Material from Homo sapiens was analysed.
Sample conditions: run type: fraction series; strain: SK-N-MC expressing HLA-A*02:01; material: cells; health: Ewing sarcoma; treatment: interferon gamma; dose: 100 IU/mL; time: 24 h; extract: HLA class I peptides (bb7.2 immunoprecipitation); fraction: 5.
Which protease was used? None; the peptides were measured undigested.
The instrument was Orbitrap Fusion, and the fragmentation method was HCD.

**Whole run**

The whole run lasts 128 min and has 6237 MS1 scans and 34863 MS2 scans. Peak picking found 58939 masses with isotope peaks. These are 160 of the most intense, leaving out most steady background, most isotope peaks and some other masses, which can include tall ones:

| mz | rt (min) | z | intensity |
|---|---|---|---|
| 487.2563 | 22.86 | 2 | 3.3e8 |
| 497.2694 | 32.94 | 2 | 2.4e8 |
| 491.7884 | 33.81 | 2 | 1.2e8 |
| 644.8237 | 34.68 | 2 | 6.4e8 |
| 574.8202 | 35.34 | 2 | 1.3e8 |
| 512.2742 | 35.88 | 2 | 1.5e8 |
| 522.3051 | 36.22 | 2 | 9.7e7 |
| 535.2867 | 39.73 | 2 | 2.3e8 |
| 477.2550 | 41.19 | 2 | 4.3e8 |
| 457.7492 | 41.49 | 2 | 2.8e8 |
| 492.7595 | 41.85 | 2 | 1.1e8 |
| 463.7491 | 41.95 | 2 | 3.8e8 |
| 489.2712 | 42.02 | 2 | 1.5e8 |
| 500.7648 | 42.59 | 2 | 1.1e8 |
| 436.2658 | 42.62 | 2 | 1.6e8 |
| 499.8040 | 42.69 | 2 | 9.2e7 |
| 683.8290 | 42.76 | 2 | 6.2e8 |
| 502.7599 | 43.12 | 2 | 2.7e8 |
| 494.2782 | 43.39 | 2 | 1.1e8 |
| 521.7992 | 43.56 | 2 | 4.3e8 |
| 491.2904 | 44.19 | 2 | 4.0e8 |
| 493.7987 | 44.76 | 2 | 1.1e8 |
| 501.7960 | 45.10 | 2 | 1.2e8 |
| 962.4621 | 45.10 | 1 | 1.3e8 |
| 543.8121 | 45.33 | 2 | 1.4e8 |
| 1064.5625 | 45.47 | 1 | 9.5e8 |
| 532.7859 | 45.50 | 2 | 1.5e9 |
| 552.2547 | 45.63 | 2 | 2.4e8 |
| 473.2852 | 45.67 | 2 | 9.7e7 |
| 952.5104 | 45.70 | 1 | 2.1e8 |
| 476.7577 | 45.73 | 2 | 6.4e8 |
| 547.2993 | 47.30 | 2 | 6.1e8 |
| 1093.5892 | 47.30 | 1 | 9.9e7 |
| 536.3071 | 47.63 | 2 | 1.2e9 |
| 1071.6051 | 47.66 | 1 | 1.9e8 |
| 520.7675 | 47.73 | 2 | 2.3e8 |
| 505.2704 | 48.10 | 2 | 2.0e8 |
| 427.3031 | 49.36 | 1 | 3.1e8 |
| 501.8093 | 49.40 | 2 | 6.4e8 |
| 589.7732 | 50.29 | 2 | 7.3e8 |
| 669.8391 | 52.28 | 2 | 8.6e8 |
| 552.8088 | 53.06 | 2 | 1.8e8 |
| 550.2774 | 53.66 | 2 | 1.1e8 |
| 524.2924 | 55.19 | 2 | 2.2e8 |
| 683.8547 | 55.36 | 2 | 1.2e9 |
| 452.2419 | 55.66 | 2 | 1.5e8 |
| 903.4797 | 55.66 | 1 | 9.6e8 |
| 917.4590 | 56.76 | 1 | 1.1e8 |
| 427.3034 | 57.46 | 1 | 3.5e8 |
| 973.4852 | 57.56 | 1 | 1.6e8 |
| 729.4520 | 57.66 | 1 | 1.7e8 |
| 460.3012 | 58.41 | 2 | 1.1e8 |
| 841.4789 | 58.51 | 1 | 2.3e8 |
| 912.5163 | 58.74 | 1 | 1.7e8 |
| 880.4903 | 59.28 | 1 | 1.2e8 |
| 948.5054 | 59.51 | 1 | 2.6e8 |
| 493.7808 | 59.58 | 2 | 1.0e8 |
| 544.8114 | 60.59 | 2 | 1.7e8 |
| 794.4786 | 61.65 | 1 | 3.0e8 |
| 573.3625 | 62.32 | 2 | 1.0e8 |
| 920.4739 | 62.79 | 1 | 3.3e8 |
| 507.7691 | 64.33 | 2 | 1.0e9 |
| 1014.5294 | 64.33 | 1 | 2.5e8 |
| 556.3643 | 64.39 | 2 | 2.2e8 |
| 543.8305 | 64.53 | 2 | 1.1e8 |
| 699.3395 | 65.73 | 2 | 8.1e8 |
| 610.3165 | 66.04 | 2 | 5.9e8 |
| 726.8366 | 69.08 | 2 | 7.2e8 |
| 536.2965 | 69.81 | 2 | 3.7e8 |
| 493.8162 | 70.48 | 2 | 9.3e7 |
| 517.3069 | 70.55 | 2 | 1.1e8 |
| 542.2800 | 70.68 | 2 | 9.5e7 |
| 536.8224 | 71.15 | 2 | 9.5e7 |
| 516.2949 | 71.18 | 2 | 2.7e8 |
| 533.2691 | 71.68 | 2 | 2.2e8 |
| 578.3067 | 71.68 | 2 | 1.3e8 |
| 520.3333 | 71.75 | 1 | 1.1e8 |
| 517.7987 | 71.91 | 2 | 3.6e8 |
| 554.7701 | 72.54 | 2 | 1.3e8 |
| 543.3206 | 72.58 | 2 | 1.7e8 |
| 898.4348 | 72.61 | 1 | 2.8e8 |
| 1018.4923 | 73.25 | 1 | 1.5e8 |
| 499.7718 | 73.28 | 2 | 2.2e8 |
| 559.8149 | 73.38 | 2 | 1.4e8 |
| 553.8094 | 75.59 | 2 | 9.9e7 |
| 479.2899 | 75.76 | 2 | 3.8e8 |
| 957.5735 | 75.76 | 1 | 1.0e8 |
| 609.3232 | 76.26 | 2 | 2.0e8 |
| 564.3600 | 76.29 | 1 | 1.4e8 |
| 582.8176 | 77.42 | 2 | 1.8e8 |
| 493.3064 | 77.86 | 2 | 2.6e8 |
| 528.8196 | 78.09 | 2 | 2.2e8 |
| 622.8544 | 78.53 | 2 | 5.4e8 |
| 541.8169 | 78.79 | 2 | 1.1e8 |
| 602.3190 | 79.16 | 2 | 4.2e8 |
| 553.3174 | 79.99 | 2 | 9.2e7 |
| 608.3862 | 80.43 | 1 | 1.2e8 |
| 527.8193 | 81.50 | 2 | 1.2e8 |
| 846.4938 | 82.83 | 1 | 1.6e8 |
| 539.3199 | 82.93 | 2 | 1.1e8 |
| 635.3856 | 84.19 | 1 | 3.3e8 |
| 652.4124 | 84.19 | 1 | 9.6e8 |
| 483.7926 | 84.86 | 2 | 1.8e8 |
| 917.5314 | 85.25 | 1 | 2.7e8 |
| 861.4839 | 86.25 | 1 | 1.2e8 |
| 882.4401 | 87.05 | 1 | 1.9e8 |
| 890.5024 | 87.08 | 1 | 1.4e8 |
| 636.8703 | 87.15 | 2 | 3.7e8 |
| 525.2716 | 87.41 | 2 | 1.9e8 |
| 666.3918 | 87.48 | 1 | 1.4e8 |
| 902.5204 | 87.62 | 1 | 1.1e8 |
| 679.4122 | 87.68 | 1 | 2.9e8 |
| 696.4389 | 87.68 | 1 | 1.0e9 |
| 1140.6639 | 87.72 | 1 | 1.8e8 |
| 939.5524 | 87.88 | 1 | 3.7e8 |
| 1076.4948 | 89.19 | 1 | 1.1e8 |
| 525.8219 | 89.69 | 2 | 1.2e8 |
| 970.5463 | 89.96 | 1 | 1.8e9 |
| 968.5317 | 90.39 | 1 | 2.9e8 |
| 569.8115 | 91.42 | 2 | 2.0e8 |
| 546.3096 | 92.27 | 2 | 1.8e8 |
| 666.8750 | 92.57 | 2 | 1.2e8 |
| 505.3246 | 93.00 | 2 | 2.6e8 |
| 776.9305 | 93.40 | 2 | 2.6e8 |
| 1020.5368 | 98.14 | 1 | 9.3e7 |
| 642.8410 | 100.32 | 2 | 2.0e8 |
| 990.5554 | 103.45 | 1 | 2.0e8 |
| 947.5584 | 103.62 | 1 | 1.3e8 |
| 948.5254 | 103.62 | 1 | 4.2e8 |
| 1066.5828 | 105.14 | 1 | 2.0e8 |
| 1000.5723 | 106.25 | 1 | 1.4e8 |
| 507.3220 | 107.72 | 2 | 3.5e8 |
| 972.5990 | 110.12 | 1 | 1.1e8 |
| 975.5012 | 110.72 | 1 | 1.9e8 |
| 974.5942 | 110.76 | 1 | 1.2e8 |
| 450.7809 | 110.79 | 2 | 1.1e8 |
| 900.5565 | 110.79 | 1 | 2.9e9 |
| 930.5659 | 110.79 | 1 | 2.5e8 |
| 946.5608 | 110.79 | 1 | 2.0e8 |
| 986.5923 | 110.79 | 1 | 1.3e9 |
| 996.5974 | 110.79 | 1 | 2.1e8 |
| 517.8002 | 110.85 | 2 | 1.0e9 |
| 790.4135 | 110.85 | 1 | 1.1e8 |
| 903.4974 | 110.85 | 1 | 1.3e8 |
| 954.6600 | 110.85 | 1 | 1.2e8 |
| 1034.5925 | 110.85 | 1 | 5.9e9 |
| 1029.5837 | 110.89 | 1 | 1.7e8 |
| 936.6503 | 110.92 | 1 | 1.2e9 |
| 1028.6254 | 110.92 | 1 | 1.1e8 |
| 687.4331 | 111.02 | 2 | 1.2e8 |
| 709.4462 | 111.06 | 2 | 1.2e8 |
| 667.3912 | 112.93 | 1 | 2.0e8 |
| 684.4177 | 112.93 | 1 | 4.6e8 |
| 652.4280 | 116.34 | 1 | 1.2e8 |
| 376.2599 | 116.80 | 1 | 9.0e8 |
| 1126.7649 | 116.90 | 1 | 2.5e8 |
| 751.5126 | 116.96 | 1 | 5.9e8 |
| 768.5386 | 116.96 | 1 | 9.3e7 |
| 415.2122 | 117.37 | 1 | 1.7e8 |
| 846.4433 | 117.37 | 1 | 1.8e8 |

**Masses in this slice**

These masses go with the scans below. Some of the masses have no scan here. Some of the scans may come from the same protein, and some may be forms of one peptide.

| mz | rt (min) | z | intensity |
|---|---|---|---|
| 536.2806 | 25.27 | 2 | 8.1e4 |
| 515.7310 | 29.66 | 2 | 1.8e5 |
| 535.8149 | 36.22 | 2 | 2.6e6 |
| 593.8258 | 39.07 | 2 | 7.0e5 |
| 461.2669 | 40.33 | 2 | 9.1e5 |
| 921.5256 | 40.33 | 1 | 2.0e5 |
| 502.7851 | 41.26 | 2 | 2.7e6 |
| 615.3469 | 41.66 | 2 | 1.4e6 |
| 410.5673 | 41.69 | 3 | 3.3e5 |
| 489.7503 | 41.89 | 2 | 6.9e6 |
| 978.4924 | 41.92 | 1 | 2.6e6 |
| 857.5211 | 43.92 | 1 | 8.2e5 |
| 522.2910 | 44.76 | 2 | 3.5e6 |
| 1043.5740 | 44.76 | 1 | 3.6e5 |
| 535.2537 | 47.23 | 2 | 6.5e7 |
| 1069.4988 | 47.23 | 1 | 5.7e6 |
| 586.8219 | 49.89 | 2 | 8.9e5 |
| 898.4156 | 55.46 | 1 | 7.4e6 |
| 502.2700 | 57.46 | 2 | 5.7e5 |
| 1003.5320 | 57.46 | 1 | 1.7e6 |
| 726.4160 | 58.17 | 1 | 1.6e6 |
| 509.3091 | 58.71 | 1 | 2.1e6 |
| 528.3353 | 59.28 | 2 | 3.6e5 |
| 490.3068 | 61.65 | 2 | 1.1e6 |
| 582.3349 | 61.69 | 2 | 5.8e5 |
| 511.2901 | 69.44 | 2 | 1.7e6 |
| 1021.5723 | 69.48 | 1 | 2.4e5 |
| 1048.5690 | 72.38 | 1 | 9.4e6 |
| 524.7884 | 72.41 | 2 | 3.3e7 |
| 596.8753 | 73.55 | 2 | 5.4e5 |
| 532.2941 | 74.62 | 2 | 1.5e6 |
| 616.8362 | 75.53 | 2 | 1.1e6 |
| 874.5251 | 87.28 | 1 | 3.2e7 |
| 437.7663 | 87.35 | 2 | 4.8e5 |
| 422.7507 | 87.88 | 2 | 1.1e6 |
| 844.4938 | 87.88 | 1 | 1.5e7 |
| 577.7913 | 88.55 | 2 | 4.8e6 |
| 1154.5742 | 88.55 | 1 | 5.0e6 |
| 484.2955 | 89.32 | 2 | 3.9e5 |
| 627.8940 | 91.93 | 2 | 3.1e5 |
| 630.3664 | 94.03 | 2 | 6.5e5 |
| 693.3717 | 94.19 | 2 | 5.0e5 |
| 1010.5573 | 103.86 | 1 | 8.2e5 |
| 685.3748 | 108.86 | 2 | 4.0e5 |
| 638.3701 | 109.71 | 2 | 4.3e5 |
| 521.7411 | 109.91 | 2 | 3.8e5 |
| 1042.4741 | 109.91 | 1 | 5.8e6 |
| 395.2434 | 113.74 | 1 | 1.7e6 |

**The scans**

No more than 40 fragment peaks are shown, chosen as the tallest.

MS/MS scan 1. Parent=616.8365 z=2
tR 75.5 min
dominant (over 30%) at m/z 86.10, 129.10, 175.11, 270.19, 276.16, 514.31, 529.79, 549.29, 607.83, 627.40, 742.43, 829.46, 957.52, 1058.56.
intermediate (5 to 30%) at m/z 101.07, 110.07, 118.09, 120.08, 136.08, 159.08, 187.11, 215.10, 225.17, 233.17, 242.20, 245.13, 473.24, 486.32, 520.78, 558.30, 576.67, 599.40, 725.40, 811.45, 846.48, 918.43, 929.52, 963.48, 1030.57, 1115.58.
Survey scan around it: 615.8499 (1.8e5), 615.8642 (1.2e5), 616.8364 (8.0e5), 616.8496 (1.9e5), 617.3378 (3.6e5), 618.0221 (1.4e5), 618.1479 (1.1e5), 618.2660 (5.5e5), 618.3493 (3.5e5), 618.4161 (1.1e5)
Interpreted peaks: y1 (118.09); y2 (175.11); y3 (276.16); y9 (963.48); b2 (270.19); b4 (514.31); b5 (627.40); b6 (742.43); b7 (829.46); b8 (957.52); b9 (1058.56); b9^2 (529.79); b10 (1115.58); b10^2 (558.30); y5-H2O (473.24); b6-NH3 (725.40); b7-H2O (811.45); b9-H2O^2 (520.78); b10-H2O^2 (549.29); a2 (242.20); a4 (486.32); a5 (599.40); a8 (929.52); a9 (1030.57); precursor-H2O^2 (607.83); int. TG (159.08); int. PF (245.13); Imm-L/I (86.10); Imm-Q (101.07); Imm-F (120.08)
Peptide candidates:
1. RLPFLDSQTGV [very strong, 99%]
Source protein: Zinc finger protein neuro-d4 (DPF1, Q92782) (or a close relative)

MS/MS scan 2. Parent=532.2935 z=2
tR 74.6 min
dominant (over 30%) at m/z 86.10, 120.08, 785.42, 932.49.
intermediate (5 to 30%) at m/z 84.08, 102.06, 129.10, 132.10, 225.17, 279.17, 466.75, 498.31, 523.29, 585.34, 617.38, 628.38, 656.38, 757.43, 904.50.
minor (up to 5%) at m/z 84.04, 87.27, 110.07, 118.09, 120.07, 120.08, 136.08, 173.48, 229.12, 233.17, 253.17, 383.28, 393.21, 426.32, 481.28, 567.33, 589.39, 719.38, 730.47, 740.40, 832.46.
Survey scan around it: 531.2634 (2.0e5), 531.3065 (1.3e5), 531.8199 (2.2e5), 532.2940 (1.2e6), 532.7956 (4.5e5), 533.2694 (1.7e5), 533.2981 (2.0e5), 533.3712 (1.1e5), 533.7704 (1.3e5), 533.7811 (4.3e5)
Interpreted peaks: y1 (132.10); y2 (279.17); b3 (383.28); b4 (498.31); b5 (585.34); b6 (656.38); b7 (785.42); b7^2 (393.21); b8 (932.49); b8^2 (466.75); b2-NH3 (253.17); b4-NH3 (481.28); b5-H2O (567.33); a6 (628.38); a7 (757.43); a8 (904.50); precursor-H2O^2 (523.29); int. LD (229.12); Imm-E-H2O (84.04); Imm-L/I (86.10); Imm-E (102.06); Imm-F (120.08)
Peptide candidates:
1. RILDSAEFI [very strong, 99%]
Source protein: General transcription factor II-I (GTF2I, P78347)

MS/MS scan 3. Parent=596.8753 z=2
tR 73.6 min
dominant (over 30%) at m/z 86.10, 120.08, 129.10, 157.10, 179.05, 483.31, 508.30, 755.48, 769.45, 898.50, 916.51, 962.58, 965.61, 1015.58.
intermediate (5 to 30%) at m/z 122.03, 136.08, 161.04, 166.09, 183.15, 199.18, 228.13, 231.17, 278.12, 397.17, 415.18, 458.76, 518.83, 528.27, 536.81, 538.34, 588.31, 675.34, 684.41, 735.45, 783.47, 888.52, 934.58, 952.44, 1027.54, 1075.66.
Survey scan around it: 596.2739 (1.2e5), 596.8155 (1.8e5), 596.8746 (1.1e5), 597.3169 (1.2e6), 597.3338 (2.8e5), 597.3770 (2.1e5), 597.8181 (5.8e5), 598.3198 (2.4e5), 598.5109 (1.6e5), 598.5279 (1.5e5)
Interpreted peaks: y2 (231.17); y7 (755.48); y9 (965.61); y9^2 (483.31); y10^2 (518.83); b2 (157.10); b3 (228.13); b10 (962.58); b11 (1075.66); b11^2 (538.34); a2 (129.10); a10 (934.58); Imm-L/I (86.10)
Peptide candidates:
1. GVAPLPRSALLV [strong, 90%]
Source protein: tRNA-splicing endonuclease subunit Sen34 (TSEN34, Q9BSV6)
Looks chimeric with: KLPSETIFVGC (2+), giving y1 (122.03); y2 (179.05); y3 (278.12); b7 (769.45); b8 (916.51); y9 (952.44); b9 (1015.58)

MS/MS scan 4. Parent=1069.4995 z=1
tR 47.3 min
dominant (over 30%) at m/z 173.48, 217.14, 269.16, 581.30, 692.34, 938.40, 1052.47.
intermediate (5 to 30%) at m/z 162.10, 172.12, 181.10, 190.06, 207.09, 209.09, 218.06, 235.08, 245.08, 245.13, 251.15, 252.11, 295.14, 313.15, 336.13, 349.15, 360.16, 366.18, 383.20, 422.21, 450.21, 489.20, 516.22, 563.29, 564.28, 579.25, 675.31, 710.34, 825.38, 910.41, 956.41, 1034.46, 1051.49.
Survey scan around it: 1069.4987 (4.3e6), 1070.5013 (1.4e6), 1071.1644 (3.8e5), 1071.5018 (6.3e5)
Interpreted peaks: y2 (269.16); y3 (383.20); y5 (581.30); y6 (710.34); y7 (825.38); b2 (245.13); b3 (360.16); b4 (489.20); b8 (938.40); y2-H2O (251.15); y5-H2O (563.29); y5-NH3 (564.28); y6-H2O (692.34); a2 (217.14); a8 (910.41); precursor-H2O (1051.49); precursor-NH3 (1052.47); int. DE (245.08); int. NH (252.11); int. PTN-H2O (295.14); int. PTN (313.15); int. PTNH (450.21)
Peptide candidates:
1. MLDEPTNHL [very strong, 99%]
Source protein: ATP-binding cassette sub-family F member 1 (ABCF1, Q8NE71)

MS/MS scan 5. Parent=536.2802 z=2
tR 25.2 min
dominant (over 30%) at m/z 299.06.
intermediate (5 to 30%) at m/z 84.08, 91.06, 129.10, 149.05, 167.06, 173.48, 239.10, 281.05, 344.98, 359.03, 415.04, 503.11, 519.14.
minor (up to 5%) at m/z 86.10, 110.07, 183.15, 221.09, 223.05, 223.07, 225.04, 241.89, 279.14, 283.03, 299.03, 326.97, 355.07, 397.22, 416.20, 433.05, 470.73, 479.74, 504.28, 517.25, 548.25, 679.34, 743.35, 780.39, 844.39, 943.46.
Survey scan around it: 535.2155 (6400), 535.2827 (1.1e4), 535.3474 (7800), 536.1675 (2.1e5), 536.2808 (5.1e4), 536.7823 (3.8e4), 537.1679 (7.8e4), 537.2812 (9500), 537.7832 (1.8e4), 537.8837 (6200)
Interpreted peaks: y2 (279.14); y3 (416.20); y4 (517.25); y6 (743.35); y7 (844.39); y8 (943.46); b7^2 (397.22); b8^2 (470.73); y6-CH4SO (679.34); y7-CH4SO (780.39); precursor-CH4SO^2 (504.28); Imm-K-NH3 (84.08); Imm-L/I (86.10); Imm-H (110.07)
Peptide candidates:
1. KVTPETHM(+15.99)L [strong, 90%]
Source protein: PAX-interacting protein 1 (PAXIP1, Q6ZW49)

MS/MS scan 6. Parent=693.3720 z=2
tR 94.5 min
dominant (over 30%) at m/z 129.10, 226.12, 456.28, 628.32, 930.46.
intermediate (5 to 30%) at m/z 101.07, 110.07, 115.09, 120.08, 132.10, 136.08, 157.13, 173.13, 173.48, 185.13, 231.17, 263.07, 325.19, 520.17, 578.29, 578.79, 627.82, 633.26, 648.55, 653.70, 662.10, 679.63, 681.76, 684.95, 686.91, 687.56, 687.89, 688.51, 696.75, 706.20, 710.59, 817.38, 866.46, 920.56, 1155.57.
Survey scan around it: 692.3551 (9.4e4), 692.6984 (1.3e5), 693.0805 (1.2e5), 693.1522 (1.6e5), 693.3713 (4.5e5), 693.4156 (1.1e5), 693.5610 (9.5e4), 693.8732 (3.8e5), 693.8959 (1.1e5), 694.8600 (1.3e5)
Interpreted peaks: y1 (132.10); y2 (231.17); y4 (456.28); b2 (185.13); b7 (817.38); b8 (930.46); b10 (1155.57); b8-CH4SO (866.46); a2 (157.13); int. PQV (325.19); int. DM(+15.99)EQ (520.17); Imm-Q (101.07)
Peptide candidates:
1. ALIDM(+15.99)EQIPQVL [strong, 90%]
Source protein: Importin-7 (IPO7, O95373)

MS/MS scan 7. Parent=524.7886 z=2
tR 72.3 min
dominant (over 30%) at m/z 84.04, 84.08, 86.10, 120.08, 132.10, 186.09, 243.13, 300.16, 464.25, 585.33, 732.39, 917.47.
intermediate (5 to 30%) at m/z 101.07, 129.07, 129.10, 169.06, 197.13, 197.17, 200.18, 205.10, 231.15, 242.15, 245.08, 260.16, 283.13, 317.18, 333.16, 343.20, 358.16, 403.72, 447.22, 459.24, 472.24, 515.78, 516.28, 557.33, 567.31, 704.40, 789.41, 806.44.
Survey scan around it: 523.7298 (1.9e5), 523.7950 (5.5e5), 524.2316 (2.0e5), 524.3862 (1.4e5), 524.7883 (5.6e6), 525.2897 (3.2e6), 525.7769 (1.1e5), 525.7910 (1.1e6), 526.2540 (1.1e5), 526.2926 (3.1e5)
Interpreted peaks: y1 (132.10); y2 (260.16); y3 (317.18); y4 (464.25); b3 (343.20); b4 (472.24); b5 (585.33); b6 (732.39); b7 (789.41); b8 (917.47); b8^2 (459.24); y2-H2O (242.15); y2-NH3 (243.13); y3-NH3 (300.16); y4-NH3 (447.22); b5-H2O (567.31); a2 (200.18); a5 (557.33); a6 (704.40); precursor-H2O^2 (515.78); precursor-NH3^2 (516.28); int. GQ (186.09); int. FG (205.10); int. DE (245.08); int. FGQ (333.16); int. DEI (358.16); Imm-E-H2O (84.04); Imm-K-NH3 (84.08); Imm-L/I (86.10); Imm-Q (101.07); Imm-F (120.08)
Peptide candidates:
1. KVDEIFGQL [very strong, 99%]
Source protein: H/ACA ribonucleoprotein complex subunit 1 (GAR1, Q9NY12)

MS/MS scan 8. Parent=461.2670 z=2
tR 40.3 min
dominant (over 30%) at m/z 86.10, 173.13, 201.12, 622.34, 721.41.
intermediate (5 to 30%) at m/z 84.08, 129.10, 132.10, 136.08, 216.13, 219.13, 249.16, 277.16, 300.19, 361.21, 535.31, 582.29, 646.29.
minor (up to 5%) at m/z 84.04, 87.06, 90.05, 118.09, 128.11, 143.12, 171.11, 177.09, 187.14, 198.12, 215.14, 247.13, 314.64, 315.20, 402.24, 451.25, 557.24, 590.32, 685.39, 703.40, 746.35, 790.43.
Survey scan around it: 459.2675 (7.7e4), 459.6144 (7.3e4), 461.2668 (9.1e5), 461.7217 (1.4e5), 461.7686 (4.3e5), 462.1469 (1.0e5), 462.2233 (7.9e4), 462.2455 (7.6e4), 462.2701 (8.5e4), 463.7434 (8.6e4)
Interpreted peaks: y1 (132.10); y2 (219.13); y5 (535.31); y6 (622.34); y7 (721.41); y7^2 (361.21); b2 (201.12); b3 (300.19); b7 (703.40); b8 (790.43); b5-H2O^2 (249.16); b7-H2O (685.39); a2 (173.13); int. SK-H2O (198.12); int. SK (216.13); int. VSK (315.20); int. VSKS (402.24); Imm-K-NH3 (84.08); Imm-L/I (86.10)
Peptide candidates:
1. SLVSKSTSL [very strong, 99%]
Source protein: CDKN2A-interacting protein (CDKN2AIP, Q9NXV6)

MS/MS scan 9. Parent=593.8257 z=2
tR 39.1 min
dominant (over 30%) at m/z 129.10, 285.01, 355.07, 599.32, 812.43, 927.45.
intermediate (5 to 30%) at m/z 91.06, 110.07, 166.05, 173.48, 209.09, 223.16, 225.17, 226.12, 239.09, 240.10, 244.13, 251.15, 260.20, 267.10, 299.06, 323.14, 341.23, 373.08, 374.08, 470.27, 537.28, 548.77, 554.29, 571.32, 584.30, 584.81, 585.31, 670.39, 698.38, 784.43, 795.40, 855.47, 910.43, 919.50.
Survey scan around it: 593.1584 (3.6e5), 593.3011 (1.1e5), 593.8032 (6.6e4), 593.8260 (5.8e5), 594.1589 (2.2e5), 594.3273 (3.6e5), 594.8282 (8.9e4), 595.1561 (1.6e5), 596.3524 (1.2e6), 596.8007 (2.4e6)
Interpreted peaks: y2 (260.20); b3 (341.23); b4 (470.27); b5 (599.32); b6 (698.38); b7 (812.43); b8 (927.45); b7-NH3 (795.40); b8-NH3 (910.43); a5 (571.32); a6 (670.39); a7 (784.43); precursor-H2O^2 (584.81); precursor-NH3^2 (585.31)
Peptide candidates:
1. RLAEEVNDKL [very strong, 99%]
Source protein: E3 UFM1-protein ligase 1 (UFL1, O94874)

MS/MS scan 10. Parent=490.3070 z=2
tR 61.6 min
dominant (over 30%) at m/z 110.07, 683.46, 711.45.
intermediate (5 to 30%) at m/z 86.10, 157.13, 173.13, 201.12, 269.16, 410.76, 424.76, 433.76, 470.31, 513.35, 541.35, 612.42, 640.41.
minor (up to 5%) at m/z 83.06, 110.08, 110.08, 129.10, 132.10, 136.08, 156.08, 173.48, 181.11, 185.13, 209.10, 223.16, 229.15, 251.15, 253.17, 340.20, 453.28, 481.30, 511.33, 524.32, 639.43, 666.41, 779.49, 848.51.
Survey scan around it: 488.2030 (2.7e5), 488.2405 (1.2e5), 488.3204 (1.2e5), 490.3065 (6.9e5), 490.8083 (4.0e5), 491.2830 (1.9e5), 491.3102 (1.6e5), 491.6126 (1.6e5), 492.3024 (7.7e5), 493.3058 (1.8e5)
Interpreted peaks: y1 (132.10); y2 (269.16); y3 (340.20); y6 (666.41); y7 (779.49); b2 (201.12); b4 (470.31); b5 (541.35); b6 (640.41); b7 (711.45); b8 (848.51); b8^2 (424.76); y2-H2O (251.15); b4-NH3 (453.28); b5-NH3 (524.32); a2 (173.13); a5 (513.35); a6 (612.42); a7 (683.46); precursor-H2O^2 (481.30); int. AH-CO (181.11); int. AH (209.10); Imm-L/I (86.10); Imm-H (110.07)
Peptide candidates:
1. SLLRAVAHL [very strong, 99%]
Source protein: Mitochondrial potassium channel ATP-binding subunit (ABCB8, Q9NUT2)

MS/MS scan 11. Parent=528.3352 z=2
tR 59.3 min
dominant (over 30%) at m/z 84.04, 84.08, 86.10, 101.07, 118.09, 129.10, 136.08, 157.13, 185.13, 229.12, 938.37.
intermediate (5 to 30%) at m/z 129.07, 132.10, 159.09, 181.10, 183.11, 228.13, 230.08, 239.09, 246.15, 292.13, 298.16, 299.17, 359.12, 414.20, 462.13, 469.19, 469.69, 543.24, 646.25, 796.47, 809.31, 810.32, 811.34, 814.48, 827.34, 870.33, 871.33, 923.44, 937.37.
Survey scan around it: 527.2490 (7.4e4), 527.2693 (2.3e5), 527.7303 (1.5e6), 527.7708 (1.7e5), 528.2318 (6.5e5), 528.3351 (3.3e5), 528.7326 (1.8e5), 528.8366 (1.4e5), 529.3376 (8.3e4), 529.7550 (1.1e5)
Interpreted peaks: -
Peptide candidates: no confident match
Part of the spectrum fits: AINDECYQV (2+), giving y1 (118.09); b2 (185.13); y2 (246.15); b3 (299.17); b4 (414.20); b5 (543.24); b6 (646.25); b7 (809.31); y7 (870.33); b8 (937.37)

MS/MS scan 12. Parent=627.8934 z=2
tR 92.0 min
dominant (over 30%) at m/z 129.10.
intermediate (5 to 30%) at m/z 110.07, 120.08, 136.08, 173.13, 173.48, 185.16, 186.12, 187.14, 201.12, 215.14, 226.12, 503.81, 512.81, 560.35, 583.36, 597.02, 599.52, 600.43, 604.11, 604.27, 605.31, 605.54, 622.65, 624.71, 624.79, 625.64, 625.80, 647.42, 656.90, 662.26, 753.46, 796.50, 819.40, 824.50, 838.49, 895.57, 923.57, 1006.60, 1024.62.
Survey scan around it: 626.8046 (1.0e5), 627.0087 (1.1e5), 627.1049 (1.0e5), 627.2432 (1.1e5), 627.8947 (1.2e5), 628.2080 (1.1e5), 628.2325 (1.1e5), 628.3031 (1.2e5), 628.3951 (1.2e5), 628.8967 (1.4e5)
Interpreted peaks: b5 (583.36); b7 (753.46); b8 (824.50); b9 (923.57); b10 (1024.62); b10^2 (512.81); b10-H2O (1006.60); b10-H2O^2 (503.81); b11-H2O^2 (560.35); a8 (796.50); a9 (895.57)
Peptide candidates:
1. RLLAEIGAVTLV [strong, 90%]
Source protein: tRNA-splicing endonuclease subunit Sen34 (TSEN34, Q9BSV6)

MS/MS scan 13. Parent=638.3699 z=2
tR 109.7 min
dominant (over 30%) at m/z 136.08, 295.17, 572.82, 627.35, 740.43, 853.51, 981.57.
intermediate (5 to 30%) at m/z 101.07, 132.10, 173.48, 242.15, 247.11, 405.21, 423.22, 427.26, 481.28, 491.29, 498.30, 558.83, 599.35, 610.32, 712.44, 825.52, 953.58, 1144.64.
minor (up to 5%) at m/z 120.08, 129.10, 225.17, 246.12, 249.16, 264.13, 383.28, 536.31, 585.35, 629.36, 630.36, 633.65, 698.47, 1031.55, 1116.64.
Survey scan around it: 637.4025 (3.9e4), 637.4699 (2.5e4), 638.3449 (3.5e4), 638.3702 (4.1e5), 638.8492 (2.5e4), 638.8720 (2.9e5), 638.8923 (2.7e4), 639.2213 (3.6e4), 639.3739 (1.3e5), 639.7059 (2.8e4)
Interpreted peaks: y1 (132.10); y2 (295.17); y3 (423.22); y4 (536.31); b3 (383.28); b4 (498.30); b5 (627.35); b6 (740.43); b7 (853.51); b7^2 (427.26); b8 (981.57); b8^2 (491.29); b9 (1144.64); b9^2 (572.82); y3-H2O (405.21); b4-NH3 (481.28); b5-NH3 (610.32); a5 (599.35); a6 (712.44); a7 (825.52); a8 (953.58); a9 (1116.64); precursor-H2O^2 (629.36); int. IQ (242.15); Imm-Q (101.07); Imm-Y (136.08)
Peptide candidates:
1. RLLDEIIQYI [very strong, 99%]
Source protein: Protein FAM135A (FAM135A, Q9P2D6)

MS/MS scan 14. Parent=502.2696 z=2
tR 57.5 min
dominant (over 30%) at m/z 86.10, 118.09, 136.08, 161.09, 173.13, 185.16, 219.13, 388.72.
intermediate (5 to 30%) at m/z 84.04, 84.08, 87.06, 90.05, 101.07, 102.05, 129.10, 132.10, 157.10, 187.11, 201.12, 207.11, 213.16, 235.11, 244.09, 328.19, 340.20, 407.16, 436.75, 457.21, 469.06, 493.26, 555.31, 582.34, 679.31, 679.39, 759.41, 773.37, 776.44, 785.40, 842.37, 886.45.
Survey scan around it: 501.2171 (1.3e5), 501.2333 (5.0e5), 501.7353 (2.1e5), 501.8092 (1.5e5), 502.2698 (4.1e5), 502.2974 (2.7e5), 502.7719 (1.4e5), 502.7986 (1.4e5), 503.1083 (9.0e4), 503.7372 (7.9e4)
Interpreted peaks: y1 (118.09); y2 (219.13); b2 (213.16); b3 (328.19); b5 (555.31); b7 (785.40); b8 (886.45); y2-H2O (201.12); y7-H2O (773.37); a2 (185.16); precursor-H2O^2 (493.26); Imm-E-H2O (84.04); Imm-L/I (86.10); Imm-Q (101.07); Imm-E (102.05)
Peptide candidates:
1. VIDVQTETV [strong, 90%]
2. VIVQDTETV [very weak, 10%]
Source protein: Muskelin (MKLN1, Q9UL63)

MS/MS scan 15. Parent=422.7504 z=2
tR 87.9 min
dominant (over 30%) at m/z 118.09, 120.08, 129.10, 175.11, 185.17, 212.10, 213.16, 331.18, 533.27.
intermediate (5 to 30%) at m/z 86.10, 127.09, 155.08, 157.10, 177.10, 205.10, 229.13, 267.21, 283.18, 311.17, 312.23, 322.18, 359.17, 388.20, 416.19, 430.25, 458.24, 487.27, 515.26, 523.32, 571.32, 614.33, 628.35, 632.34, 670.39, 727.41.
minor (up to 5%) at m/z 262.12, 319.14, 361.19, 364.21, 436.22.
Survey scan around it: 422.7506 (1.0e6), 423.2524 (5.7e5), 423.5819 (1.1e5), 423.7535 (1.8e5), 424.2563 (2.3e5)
Interpreted peaks: y1 (118.09); y2 (175.11); y3 (322.18); y5 (436.22); y6 (533.27); y7 (632.34); b2 (213.16); b3 (312.23); b6 (523.32); b7 (670.39); b8 (727.41); y2-H2O (157.10); y4-H2O (361.19); a2 (185.17); int. PG-CO (127.09); int. PG (155.08); int. GF-CO (177.10); int. GF (205.10); int. PGG (212.10); int. GGF (262.12); int. VPGG (311.17); int. GGFG (319.14); int. PGGF (359.17); int. PGGFG (416.19); Imm-L/I (86.10); Imm-F (120.08)
Peptide candidates:
1. VLVPGGFGV [very strong, 99%]
Source protein: CTP synthase 1 (CTPS1, P17812)

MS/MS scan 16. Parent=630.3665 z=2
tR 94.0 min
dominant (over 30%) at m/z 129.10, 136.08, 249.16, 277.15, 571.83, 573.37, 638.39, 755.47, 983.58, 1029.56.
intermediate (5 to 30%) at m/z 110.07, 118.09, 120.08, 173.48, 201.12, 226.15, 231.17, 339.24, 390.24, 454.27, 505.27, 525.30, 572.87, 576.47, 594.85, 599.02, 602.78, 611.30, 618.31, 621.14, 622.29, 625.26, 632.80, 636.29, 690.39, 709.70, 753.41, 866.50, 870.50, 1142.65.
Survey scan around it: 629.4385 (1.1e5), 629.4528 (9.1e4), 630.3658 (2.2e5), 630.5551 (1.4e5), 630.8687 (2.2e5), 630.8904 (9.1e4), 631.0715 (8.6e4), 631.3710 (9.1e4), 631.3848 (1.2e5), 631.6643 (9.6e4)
Interpreted peaks: y1 (118.09); y2 (231.17); y7 (755.47); y8 (870.50); y9 (983.58); b2 (277.15); b3 (390.24); b4 (505.27); b9 (1029.56); b10 (1142.65); b10^2 (571.83); a2 (249.16); int. PK (226.15); int. PKI (339.24); int. LDPK (454.27); int. PKIAD (525.30); int. PKIADL (638.39); Imm-Y (136.08)
Peptide candidates:
1. YLLDPKIADLV [very strong, 99%]
Source protein: General transcription and DNA repair factor IIH helicase subunit XPD (ERCC2, P18074)

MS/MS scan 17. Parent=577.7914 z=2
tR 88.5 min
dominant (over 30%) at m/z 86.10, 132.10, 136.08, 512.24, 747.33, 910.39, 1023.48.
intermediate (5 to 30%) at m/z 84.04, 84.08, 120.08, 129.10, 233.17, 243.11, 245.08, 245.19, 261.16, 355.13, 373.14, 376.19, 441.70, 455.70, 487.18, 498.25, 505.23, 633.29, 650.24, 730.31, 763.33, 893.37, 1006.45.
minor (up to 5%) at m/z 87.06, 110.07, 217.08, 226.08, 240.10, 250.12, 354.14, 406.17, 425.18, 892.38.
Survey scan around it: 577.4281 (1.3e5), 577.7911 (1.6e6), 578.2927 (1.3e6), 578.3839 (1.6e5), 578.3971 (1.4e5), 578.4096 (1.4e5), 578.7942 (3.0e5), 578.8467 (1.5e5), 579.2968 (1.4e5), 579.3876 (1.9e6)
Interpreted peaks: y1 (132.10); y2 (245.19); b2 (261.16); b3 (376.19); b4 (505.23); b5 (633.29); b6 (747.33); b7 (910.39); b8 (1023.48); b6-NH3 (730.31); b7-H2O (892.38); b7-NH3 (893.37); b8-NH3 (1006.45); a2 (233.17); int. DE-CO (217.08); int. QN (243.11); int. DE (245.08); int. DEQ-H2O (355.13); int. DEQ (373.14); int. QNY (406.17); int. DEQN (487.18); Imm-E-H2O (84.04); Imm-L/I (86.10); Imm-N (87.06); Imm-F (120.08); Imm-Y (136.08)
Peptide candidates:
1. FIDEQNYIL [very strong, 99%]
Source protein: PAX-interacting protein 1 (PAXIP1, Q6ZW49)

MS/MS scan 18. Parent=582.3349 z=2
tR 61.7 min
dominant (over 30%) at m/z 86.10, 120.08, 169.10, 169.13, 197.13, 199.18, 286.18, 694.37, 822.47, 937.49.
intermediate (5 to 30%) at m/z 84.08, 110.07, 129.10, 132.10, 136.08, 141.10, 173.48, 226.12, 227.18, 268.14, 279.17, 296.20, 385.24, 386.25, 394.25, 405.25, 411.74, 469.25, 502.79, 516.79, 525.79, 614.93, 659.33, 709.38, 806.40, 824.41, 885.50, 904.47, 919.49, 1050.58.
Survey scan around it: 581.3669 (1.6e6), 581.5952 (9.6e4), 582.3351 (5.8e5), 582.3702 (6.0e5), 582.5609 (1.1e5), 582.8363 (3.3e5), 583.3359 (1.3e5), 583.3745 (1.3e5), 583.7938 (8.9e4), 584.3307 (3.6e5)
Interpreted peaks: y1 (132.10); y2 (279.17); y6 (694.37); y7 (822.47); y7^2 (411.74); y8 (937.49); y8^2 (469.25); y9 (1050.58); y9^2 (525.79); b2 (227.18); b8 (885.50); b9^2 (516.79); y8-H2O (919.49); a2 (199.18); Imm-K-NH3 (84.08); Imm-L/I (86.10); Imm-F (120.08)
Peptide candidates:
1. ILDKGRAMFL [very strong, 99%]
Source protein: Anaphase-promoting complex subunit 5 (ANAPC5, Q9UJX4)

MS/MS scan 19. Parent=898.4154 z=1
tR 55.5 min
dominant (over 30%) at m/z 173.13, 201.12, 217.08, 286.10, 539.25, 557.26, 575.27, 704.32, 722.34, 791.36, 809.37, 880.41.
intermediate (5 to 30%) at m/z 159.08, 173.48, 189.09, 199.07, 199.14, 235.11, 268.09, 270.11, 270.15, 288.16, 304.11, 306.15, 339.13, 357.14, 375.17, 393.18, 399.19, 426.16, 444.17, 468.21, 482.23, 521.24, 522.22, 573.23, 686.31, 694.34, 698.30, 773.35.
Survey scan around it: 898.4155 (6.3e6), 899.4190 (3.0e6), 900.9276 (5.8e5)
Interpreted peaks: y5 (482.23); y7 (698.30); b2 (201.12); b3 (288.16); b6 (575.27); b7 (722.34); b8 (809.37); y2-H2O (159.08); y3-H2O (306.15); b4-H2O (399.19); b6-H2O (557.26); b7-H2O (704.32); b8-H2O (791.36); a2 (173.13); a7 (694.34); precursor-H2O (880.41); int. SE-CO (189.09); int. SE-H2O (199.07); int. SE (217.08); int. FS (235.11); int. SES-H2O (286.10); int. SES (304.11); int. SAFS (393.18)
Peptide candidates:
1. SISESAFSA [very strong, 98%]
Source protein: Glypican-4 (GPC4, O75487)

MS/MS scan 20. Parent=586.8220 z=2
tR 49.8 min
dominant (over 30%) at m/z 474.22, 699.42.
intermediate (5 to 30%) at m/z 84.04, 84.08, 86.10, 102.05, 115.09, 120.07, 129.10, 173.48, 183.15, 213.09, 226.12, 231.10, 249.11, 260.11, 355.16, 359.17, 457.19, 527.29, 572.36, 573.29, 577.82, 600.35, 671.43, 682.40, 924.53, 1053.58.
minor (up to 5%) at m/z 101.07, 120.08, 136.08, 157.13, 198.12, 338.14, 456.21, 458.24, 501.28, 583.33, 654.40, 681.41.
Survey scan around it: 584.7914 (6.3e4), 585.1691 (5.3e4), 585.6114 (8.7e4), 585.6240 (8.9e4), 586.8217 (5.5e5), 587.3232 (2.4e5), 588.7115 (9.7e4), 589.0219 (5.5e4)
Interpreted peaks: y1 (120.07); y2 (249.11); y4 (474.22); y5 (573.29); b4 (501.28); b5 (600.35); b6 (699.42); b8 (924.53); b9 (1053.58); b9^2 (527.29); y1-H2O (102.05); y2-H2O (231.10); y4-H2O (456.21); y4-NH3 (457.19); b5-NH3 (583.33); b6-H2O (681.41); b6-NH3 (682.40); a5 (572.36); a6 (671.43); precursor-H2O^2 (577.82); int. PQ-CO (198.12); int. PQ (226.12); int. MQ (260.11); int. PQE (355.16); int. MQV (359.17); int. MQVV (458.24); Imm-E-H2O (84.04); Imm-K-NH3 (84.08); Imm-L/I (86.10); Imm-Q (101.07)
Peptide candidates:
1. KLMQVVPQET [very strong, 99%]
Source protein: Large neutral amino acids transporter small subunit 1 (SLC7A5, Q01650)

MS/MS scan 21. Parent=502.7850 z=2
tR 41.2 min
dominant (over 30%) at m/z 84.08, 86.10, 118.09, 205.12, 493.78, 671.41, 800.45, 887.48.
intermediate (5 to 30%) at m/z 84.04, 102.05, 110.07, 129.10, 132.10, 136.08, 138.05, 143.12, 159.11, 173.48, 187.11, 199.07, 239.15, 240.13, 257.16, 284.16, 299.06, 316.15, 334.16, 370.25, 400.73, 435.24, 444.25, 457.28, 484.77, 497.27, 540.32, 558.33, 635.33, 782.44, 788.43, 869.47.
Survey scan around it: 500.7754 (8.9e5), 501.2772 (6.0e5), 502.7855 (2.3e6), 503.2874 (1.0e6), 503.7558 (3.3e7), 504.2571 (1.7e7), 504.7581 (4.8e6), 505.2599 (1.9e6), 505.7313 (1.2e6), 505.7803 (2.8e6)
Interpreted peaks: y1 (118.09); y2 (205.12); y3 (334.16); y6 (635.33); b2 (257.16); b3 (370.25); b4 (457.28); b5 (558.33); b6 (671.41); b7 (800.45); b7^2 (400.73); b8 (887.48); b8^2 (444.25); y2-H2O (187.11); y3-H2O (316.15); b2-H2O (239.15); b2-NH3 (240.13); b5-H2O (540.32); b7-H2O (782.44); b8-H2O (869.47); b8-H2O^2 (435.24); precursor-H2O^2 (493.78); Imm-E-H2O (84.04); Imm-K-NH3 (84.08); Imm-L/I (86.10); Imm-E (102.05)
Peptide candidates:
1. KQISTLESV [very strong, 99%]
Source protein: E3 UFM1-protein ligase 1 (UFL1, O94874)

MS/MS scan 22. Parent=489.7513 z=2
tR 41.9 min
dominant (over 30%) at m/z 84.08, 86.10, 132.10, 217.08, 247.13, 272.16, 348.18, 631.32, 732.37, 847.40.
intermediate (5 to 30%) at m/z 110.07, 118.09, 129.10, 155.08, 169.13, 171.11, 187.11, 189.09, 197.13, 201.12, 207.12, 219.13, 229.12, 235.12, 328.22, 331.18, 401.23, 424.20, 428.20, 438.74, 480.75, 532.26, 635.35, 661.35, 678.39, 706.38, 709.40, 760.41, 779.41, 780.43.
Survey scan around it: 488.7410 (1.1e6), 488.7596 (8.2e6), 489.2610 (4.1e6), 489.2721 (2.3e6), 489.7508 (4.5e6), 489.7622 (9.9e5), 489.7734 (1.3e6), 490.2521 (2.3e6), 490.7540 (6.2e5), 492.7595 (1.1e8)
Interpreted peaks: y1 (132.10); y2 (247.13); y3 (348.18); b3 (331.18); b5 (532.26); b6 (631.32); b7 (732.37); b8 (847.40); b8^2 (424.20); y2-H2O (229.12); b4-NH3 (428.20); precursor-H2O^2 (480.75); int. SV (187.11); int. TD-CO (189.09); int. VT (201.12); int. TD (217.08); Imm-K-NH3 (84.08); Imm-L/I (86.10)
Peptide candidates:
1. KMANSVTDL [very strong, 99%]
Source protein: N-alpha-acetyltransferase 35, NatC auxiliary subunit (NAA35, Q5VZE5)
Looks chimeric with: RMLPHAPGV (2+), giving y1 (118.09); y3 (272.16); b3 (401.23); b5 (635.35); b6 (706.38)

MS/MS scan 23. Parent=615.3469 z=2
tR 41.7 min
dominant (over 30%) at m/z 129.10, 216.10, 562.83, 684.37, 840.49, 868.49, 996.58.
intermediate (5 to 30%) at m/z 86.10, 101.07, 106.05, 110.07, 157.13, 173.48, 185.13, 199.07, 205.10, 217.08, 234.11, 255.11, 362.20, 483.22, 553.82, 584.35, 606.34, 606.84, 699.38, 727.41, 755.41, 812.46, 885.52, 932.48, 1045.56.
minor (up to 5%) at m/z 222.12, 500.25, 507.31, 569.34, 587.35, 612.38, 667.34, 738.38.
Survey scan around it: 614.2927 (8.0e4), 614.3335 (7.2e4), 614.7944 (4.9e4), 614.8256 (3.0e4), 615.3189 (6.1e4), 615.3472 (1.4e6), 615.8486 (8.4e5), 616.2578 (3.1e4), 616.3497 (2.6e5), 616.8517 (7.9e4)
Interpreted peaks: y1 (106.05); y2 (234.11); y3 (362.20); y8 (932.48); y9 (1045.56); b2 (185.13); b5 (569.34); b6 (684.37); b7 (755.41); b8 (868.49); b9 (996.58); b10^2 (562.83); y2-H2O (216.10); y2-NH3 (217.08); b6-NH3 (667.34); b7-NH3 (738.38); b10-H2O^2 (553.82); a2 (157.13); a7 (727.41); a8 (840.49); precursor-H2O^2 (606.34); precursor-NH3^2 (606.84); int. LDRD (500.25); Imm-L/I (86.10); Imm-Q (101.07)
Peptide candidates:
1. ALLDRDALKQS [very strong, 99%]
Source protein: Protocadherin gamma-A1 (PCDHGA1, Q9Y5H4) (or a close relative)

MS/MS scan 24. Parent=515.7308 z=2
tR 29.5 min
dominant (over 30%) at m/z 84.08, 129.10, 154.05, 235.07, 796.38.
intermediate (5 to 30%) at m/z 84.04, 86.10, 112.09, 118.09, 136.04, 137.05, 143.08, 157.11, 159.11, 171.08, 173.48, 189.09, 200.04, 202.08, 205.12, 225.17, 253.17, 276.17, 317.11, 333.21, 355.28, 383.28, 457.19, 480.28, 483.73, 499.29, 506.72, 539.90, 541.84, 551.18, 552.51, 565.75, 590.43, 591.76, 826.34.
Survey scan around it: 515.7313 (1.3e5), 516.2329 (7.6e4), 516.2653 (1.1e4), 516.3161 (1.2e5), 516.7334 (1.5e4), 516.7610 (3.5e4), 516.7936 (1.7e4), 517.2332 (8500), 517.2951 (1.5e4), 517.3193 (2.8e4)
Interpreted peaks: y1 (118.09); y2 (205.12); y3 (333.21); y4 (480.28); y7 (796.38); b2 (235.07); b5 (551.18); b7 (826.34); b8^2 (457.19); b2-CH4SO (171.08); precursor-CH4SO^2 (483.73); precursor-H2O^2 (506.72); int. SND (317.11); Imm-K-NH3 (84.08)
Peptide candidates:
1. SM(+15.99)SNDFKSV [very strong, 99%]
Source protein: Syntaxin-5 (STX5, Q13190)

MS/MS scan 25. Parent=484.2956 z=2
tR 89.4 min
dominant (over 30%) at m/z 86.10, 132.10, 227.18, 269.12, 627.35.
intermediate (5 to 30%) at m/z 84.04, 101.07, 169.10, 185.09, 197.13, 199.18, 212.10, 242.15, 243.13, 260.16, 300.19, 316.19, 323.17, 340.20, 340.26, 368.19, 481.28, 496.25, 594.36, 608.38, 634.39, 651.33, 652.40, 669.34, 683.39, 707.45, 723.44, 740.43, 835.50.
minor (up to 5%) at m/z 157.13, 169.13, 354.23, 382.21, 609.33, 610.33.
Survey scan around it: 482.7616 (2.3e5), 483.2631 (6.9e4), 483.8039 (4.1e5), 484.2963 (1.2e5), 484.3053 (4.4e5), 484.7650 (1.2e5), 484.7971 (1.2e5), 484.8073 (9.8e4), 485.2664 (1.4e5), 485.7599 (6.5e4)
Interpreted peaks: y1 (132.10); y3 (316.19); b2 (227.18); b6 (652.40); b6-H2O (634.39); a2 (199.18); Imm-Q-NH3 (84.04); Imm-L/I (86.10); Imm-Q (101.07)
Peptide candidates:
1. LLQPVTPSL [very weak, 35%]
2. LLIQPSPSL [very weak, 20%]
3. QLLTPVPSL [very weak, 5%]
4. none of these [weak, 40%]

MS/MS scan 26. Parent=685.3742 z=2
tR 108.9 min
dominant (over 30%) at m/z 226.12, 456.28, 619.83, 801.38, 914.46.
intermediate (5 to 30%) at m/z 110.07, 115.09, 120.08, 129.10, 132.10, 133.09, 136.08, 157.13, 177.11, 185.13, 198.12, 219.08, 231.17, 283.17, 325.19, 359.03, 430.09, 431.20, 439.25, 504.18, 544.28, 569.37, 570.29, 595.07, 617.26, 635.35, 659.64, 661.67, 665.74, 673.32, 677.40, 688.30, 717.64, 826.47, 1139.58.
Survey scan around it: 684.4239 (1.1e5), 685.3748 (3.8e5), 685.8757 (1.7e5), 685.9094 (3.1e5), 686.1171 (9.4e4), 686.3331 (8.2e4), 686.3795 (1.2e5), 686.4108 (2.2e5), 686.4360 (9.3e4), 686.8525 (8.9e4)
Compared with scan 6, this peptide measures about 16.00 Da lighter. Shared peaks include that scan's b2, y1, y2 and y4. Moved by the same mass: scan 6's b7 to 801.38, b8 to 914.46, b10 to 1139.58.
Interpreted peaks: y1 (132.10); y2 (231.17); y4 (456.28); y5 (569.37); y7 (826.47); b2 (185.13); b5 (544.28); b6 (673.32); b7 (801.38); b8 (914.46); b10 (1139.58); y4-NH3 (439.25); a2 (157.13); int. PQ-CO (198.12); int. PQ (226.12); int. PQV (325.19); int. DMEQ (504.18)
Peptide candidates:
1. ALIDMEQIPQVL [very strong, 99%]
Source protein: Importin-7 (IPO7, O95373)

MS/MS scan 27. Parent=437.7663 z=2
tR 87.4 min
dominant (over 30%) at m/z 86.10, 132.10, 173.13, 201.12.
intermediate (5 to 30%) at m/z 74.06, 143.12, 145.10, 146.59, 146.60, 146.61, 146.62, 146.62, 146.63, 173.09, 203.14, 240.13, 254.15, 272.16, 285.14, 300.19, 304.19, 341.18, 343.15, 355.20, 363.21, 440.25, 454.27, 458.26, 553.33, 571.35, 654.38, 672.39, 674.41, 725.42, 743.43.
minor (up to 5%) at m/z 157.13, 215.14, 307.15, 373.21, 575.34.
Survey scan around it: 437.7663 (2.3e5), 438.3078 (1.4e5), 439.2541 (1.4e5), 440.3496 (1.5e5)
Interpreted peaks: y1 (132.10); y2 (203.14); y3 (304.19); y6 (575.34); y7 (674.41); b2 (201.12); b3 (300.19); b5 (458.26); b6 (571.35); b7 (672.39); b8 (743.43); b5-H2O (440.25); b6-H2O (553.33); b7-H2O (654.38); b8-H2O (725.42); a2 (173.13); int. TA-CO (145.10); int. TA (173.09); int. IT (215.14); int. TGI-H2O (254.15); int. TGI (272.16); int. TGIT (373.21); Imm-T (74.06); Imm-L/I (86.10)
Peptide candidates:
1. SLVTGITAL [very strong, 99%]
Source protein: Anaphase-promoting complex subunit 5 (ANAPC5, Q9UJX4)

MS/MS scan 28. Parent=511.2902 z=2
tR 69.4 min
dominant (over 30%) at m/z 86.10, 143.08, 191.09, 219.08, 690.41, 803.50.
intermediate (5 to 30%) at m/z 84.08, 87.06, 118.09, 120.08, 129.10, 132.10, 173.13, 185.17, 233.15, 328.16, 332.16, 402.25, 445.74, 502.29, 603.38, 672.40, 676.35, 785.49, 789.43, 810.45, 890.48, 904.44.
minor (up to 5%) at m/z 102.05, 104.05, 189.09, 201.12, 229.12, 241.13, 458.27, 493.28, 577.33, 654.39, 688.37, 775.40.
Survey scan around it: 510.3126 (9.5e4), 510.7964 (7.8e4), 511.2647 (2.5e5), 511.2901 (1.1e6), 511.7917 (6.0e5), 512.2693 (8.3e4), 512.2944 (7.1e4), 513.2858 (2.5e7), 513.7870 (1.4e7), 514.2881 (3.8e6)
Interpreted peaks: y1 (132.10); y2 (233.15); y5 (603.38); y6 (690.41); y7 (803.50); y7^2 (402.25); b2 (219.08); b3 (332.16); b6 (676.35); b7 (789.43); b8 (890.48); b8^2 (445.74); y6-H2O (672.40); y7-H2O (785.49); a2 (191.09); precursor-H2O^2 (502.29); int. LS-CO (173.13); int. ST (189.09); int. LS (201.12); int. LSTR (458.27); Imm-L/I (86.10); Imm-M (104.05)
Peptide candidates:
1. SMLSTRLTL [very strong, 99%]
Source protein: Mitochondrial potassium channel ATP-binding subunit (ABCB8, Q9NUT2)

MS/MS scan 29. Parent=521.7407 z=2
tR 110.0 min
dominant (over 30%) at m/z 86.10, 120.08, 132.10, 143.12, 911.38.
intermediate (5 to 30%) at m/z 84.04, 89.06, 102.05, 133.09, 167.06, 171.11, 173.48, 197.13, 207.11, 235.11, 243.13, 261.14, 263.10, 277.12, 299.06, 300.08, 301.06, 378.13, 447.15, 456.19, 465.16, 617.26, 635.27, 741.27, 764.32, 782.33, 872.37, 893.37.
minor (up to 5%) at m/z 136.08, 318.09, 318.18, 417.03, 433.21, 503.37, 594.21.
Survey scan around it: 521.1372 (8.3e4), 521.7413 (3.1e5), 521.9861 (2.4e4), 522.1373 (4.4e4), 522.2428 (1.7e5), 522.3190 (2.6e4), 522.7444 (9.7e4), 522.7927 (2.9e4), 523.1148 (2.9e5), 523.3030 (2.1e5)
Interpreted peaks: y1 (132.10); y2 (261.14); y7 (872.37); b2 (171.11); b3 (318.18); b4 (433.21); b6 (635.27); b7 (782.33); b8 (911.38); y2-H2O (243.13); b6-H2O (617.26); b7-H2O (764.32); b8-H2O (893.37); a2 (143.12); int. SF-CO (207.11); int. SF (235.11); int. FD (263.10); int. FE (277.12); int. DDS-H2O (300.08); int. DDS (318.09); int. FDD (378.13); int. FDDS (465.16); Imm-E-H2O (84.04); Imm-L/I (86.10); Imm-E (102.05); Imm-F (120.08)
Peptide candidates:
1. GIFDDSFEI [very strong, 99%]
Source protein: E3 ubiquitin-protein ligase RNF126 (RNF126, Q9BV68)

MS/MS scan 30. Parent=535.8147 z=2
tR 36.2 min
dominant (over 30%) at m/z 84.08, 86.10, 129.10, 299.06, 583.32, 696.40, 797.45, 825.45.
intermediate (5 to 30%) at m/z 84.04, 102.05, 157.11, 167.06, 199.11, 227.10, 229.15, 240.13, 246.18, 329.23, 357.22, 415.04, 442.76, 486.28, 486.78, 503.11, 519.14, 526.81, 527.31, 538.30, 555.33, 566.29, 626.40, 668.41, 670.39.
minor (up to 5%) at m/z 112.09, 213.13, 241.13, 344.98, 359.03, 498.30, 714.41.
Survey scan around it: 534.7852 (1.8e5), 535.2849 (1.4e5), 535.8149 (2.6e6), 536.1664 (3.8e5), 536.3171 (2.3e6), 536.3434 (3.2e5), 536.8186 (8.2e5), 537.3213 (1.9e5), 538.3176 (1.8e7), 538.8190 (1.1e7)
Interpreted peaks: y2 (246.18); y6 (714.41); b3 (357.22); b5 (583.32); b6 (696.40); b7 (825.45); y2-NH3 (229.15); b2-NH3 (241.13); b5-NH3 (566.29); a3 (329.23); a5 (555.33); a6 (668.41); a7 (797.45); precursor-H2O^2 (526.81); int. PE-CO (199.11); int. PE (227.10); Imm-E-H2O (84.04); Imm-K-NH3 (84.08); Imm-L/I (86.10); Imm-E (102.05); Imm-R-NH3 (112.09); precursor-H2O^2+i (527.31)
Peptide candidates:
1. RTVPEIEKV [very strong, 99%]
Source protein: General transcription and DNA repair factor IIH helicase subunit XPD (ERCC2, P18074)

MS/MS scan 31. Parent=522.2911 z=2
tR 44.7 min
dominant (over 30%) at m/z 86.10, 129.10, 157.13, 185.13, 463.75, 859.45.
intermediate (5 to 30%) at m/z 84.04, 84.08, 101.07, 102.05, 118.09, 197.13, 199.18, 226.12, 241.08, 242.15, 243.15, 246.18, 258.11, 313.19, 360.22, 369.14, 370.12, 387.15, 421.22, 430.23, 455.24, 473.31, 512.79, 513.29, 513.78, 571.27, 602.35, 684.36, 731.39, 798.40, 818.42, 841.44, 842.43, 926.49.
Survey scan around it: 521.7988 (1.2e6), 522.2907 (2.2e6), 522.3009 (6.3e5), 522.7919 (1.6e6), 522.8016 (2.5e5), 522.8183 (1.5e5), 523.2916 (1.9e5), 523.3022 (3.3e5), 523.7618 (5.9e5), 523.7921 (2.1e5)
Interpreted peaks: y1 (118.09); y2 (246.18); y3 (360.22); y4 (473.31); y5 (602.35); y6 (731.39); y7 (859.45); y7^2 (430.23); b2 (185.13); b3 (313.19); b5 (571.27); b6 (684.36); b7 (798.40); b8 (926.49); b8^2 (463.75); y7-H2O (841.44); y7-NH3 (842.43); y7-H2O^2 (421.22); b8-NH3^2 (455.24); a2 (157.13); int. IQ (242.15); int. NK (243.15); int. QE (258.11); int. QEE-H2O (369.14); int. QEE (387.15); Imm-E-H2O (84.04); Imm-K-NH3 (84.08); Imm-L/I (86.10); Imm-Q (101.07); Imm-E (102.05)
Peptide candidates:
1. AIQEELNKV [very strong, 99%]
Source protein: Serine/threonine-protein kinase MRCK alpha (CDC42BPA, Q5VT25)

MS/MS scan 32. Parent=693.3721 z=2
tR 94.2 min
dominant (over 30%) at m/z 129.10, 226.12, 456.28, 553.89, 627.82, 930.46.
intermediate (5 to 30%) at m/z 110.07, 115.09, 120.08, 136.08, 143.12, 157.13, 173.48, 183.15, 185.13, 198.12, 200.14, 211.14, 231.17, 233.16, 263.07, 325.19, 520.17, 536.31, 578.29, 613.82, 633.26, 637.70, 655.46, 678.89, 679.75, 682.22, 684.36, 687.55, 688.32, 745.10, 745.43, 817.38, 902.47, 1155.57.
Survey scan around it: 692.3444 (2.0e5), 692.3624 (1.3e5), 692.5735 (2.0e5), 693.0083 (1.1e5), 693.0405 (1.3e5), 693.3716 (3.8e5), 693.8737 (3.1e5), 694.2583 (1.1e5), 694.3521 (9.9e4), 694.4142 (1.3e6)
Same precursor as scan 6 and at about the same time. The peaks in common include scan 6's b2, b7, b8, b10, y2 and y4.
Interpreted peaks: y2 (231.17); y4 (456.28); b2 (185.13); b7 (817.38); b8 (930.46); b10 (1155.57); a2 (157.13); a8 (902.47); int. PQV (325.19); int. DM(+15.99)EQ (520.17)
Peptide candidates:
1. ALIDM(+15.99)EQIPQVL [strong, 90%]
Source protein: Importin-7 (IPO7, O95373)

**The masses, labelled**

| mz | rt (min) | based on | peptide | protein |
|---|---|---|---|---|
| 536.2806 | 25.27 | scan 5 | KVTPETHM(+15.99)L | PAXIP1 |
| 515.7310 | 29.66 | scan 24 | SM(+15.99)SNDFKSV | STX5 |
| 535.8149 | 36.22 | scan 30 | RTVPEIEKV | ERCC2 |
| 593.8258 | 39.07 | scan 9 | RLAEEVNDKL | UFL1 |
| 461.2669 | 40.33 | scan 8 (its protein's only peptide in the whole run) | SLVSKSTSL | CDKN2AIP (rests on one peptide) |
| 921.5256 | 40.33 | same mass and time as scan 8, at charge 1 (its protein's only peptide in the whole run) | SLVSKSTSL | CDKN2AIP (rests on one peptide) |
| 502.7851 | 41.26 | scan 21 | KQISTLESV | UFL1 |
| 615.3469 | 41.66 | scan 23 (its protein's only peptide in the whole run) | ALLDRDALKQS | PCDHGA1 (or a close relative) (rests on one peptide) |
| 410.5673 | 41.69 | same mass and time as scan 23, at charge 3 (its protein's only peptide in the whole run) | ALLDRDALKQS | PCDHGA1 (or a close relative) (rests on one peptide) |
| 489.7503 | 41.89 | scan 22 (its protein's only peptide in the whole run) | KMANSVTDL | NAA35 (rests on one peptide) |
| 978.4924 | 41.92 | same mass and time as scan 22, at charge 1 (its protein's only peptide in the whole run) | KMANSVTDL | NAA35 (rests on one peptide) |
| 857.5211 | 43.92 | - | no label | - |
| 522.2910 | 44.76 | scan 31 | AIQEELNKV | CDC42BPA |
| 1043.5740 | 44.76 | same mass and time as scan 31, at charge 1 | AIQEELNKV | CDC42BPA |
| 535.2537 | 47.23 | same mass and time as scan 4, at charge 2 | MLDEPTNHL | ABCF1 |
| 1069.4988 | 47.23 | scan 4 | MLDEPTNHL | ABCF1 |
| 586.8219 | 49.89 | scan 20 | KLMQVVPQET | SLC7A5 |
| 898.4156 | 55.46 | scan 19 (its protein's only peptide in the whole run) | SISESAFSA | GPC4 (rests on one peptide) |
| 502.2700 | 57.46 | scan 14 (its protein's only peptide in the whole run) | VIDVQTETV | MKLN1 (rests on one peptide) |
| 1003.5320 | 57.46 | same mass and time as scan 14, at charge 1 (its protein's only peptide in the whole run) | VIDVQTETV | MKLN1 (rests on one peptide) |
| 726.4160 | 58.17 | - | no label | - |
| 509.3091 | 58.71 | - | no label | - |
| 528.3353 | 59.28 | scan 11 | no label | - |
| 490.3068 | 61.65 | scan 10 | SLLRAVAHL | ABCB8 |
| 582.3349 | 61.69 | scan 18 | ILDKGRAMFL | ANAPC5 |
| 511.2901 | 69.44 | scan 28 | SMLSTRLTL | ABCB8 |
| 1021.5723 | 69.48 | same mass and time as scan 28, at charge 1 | SMLSTRLTL | ABCB8 |
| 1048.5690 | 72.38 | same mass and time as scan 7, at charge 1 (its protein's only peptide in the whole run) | KVDEIFGQL | GAR1 (rests on one peptide) |
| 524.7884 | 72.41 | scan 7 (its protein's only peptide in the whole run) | KVDEIFGQL | GAR1 (rests on one peptide) |
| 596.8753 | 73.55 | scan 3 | GVAPLPRSALLV | TSEN34 |
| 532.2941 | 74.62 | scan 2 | RILDSAEFI | GTF2I |
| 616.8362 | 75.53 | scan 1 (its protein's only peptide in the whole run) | RLPFLDSQTGV | DPF1 (or a close relative) (rests on one peptide) |
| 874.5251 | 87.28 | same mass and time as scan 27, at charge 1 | SLVTGITAL | ANAPC5 |
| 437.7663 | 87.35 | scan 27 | SLVTGITAL | ANAPC5 |
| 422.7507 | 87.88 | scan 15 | VLVPGGFGV | CTPS1 |
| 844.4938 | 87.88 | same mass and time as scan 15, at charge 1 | VLVPGGFGV | CTPS1 |
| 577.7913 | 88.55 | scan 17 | FIDEQNYIL | PAXIP1 |
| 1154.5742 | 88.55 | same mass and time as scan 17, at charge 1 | FIDEQNYIL | PAXIP1 |
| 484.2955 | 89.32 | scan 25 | LLQPVTPSL (only a guess) | - |
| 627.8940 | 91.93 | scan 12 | RLLAEIGAVTLV | TSEN34 |
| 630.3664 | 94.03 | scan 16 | YLLDPKIADLV | ERCC2 |
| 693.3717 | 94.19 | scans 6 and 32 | ALIDM(+15.99)EQIPQVL | IPO7 |
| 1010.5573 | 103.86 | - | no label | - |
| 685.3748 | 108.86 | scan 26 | ALIDMEQIPQVL | IPO7 |
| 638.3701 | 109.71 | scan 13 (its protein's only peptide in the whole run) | RLLDEIIQYI | FAM135A (rests on one peptide) |
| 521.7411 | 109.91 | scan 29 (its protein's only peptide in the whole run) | GIFDDSFEI | RNF126 (rests on one peptide) |
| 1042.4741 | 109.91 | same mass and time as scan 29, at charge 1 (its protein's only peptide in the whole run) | GIFDDSFEI | RNF126 (rests on one peptide) |
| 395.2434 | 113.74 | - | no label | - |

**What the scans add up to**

- Scans 3 and 12: 2 peptides of tRNA-splicing endonuclease subunit Sen34 (TSEN34, Q9BSV6). These scans cover residues 58-69 and 174-185 of its 310 residues.
- Scans 5 and 17: 2 peptides of PAX-interacting protein 1 (PAXIP1, Q6ZW49). These scans cover residues 393-401 and 939-947 of its 1069 residues.
- Scans 9 and 21: 2 peptides of E3 UFM1-protein ligase 1 (UFL1, O94874). These scans cover residues 122-131 and 402-410 of its 794 residues.
- Scans 10 and 28: 2 peptides of Mitochondrial potassium channel ATP-binding subunit (ABCB8, Q9NUT2). These scans cover residues 58-66 and 288-296 of its 735 residues.
- Scans 16 and 30: 2 peptides of General transcription and DNA repair factor IIH helicase subunit XPD (ERCC2, P18074). These scans cover residues 75-83 and 211-221 of its 760 residues.
- Scans 18 and 27: 2 peptides of Anaphase-promoting complex subunit 5 (ANAPC5, Q9UJX4). These scans cover residues 530-538 and 657-666 of its 755 residues.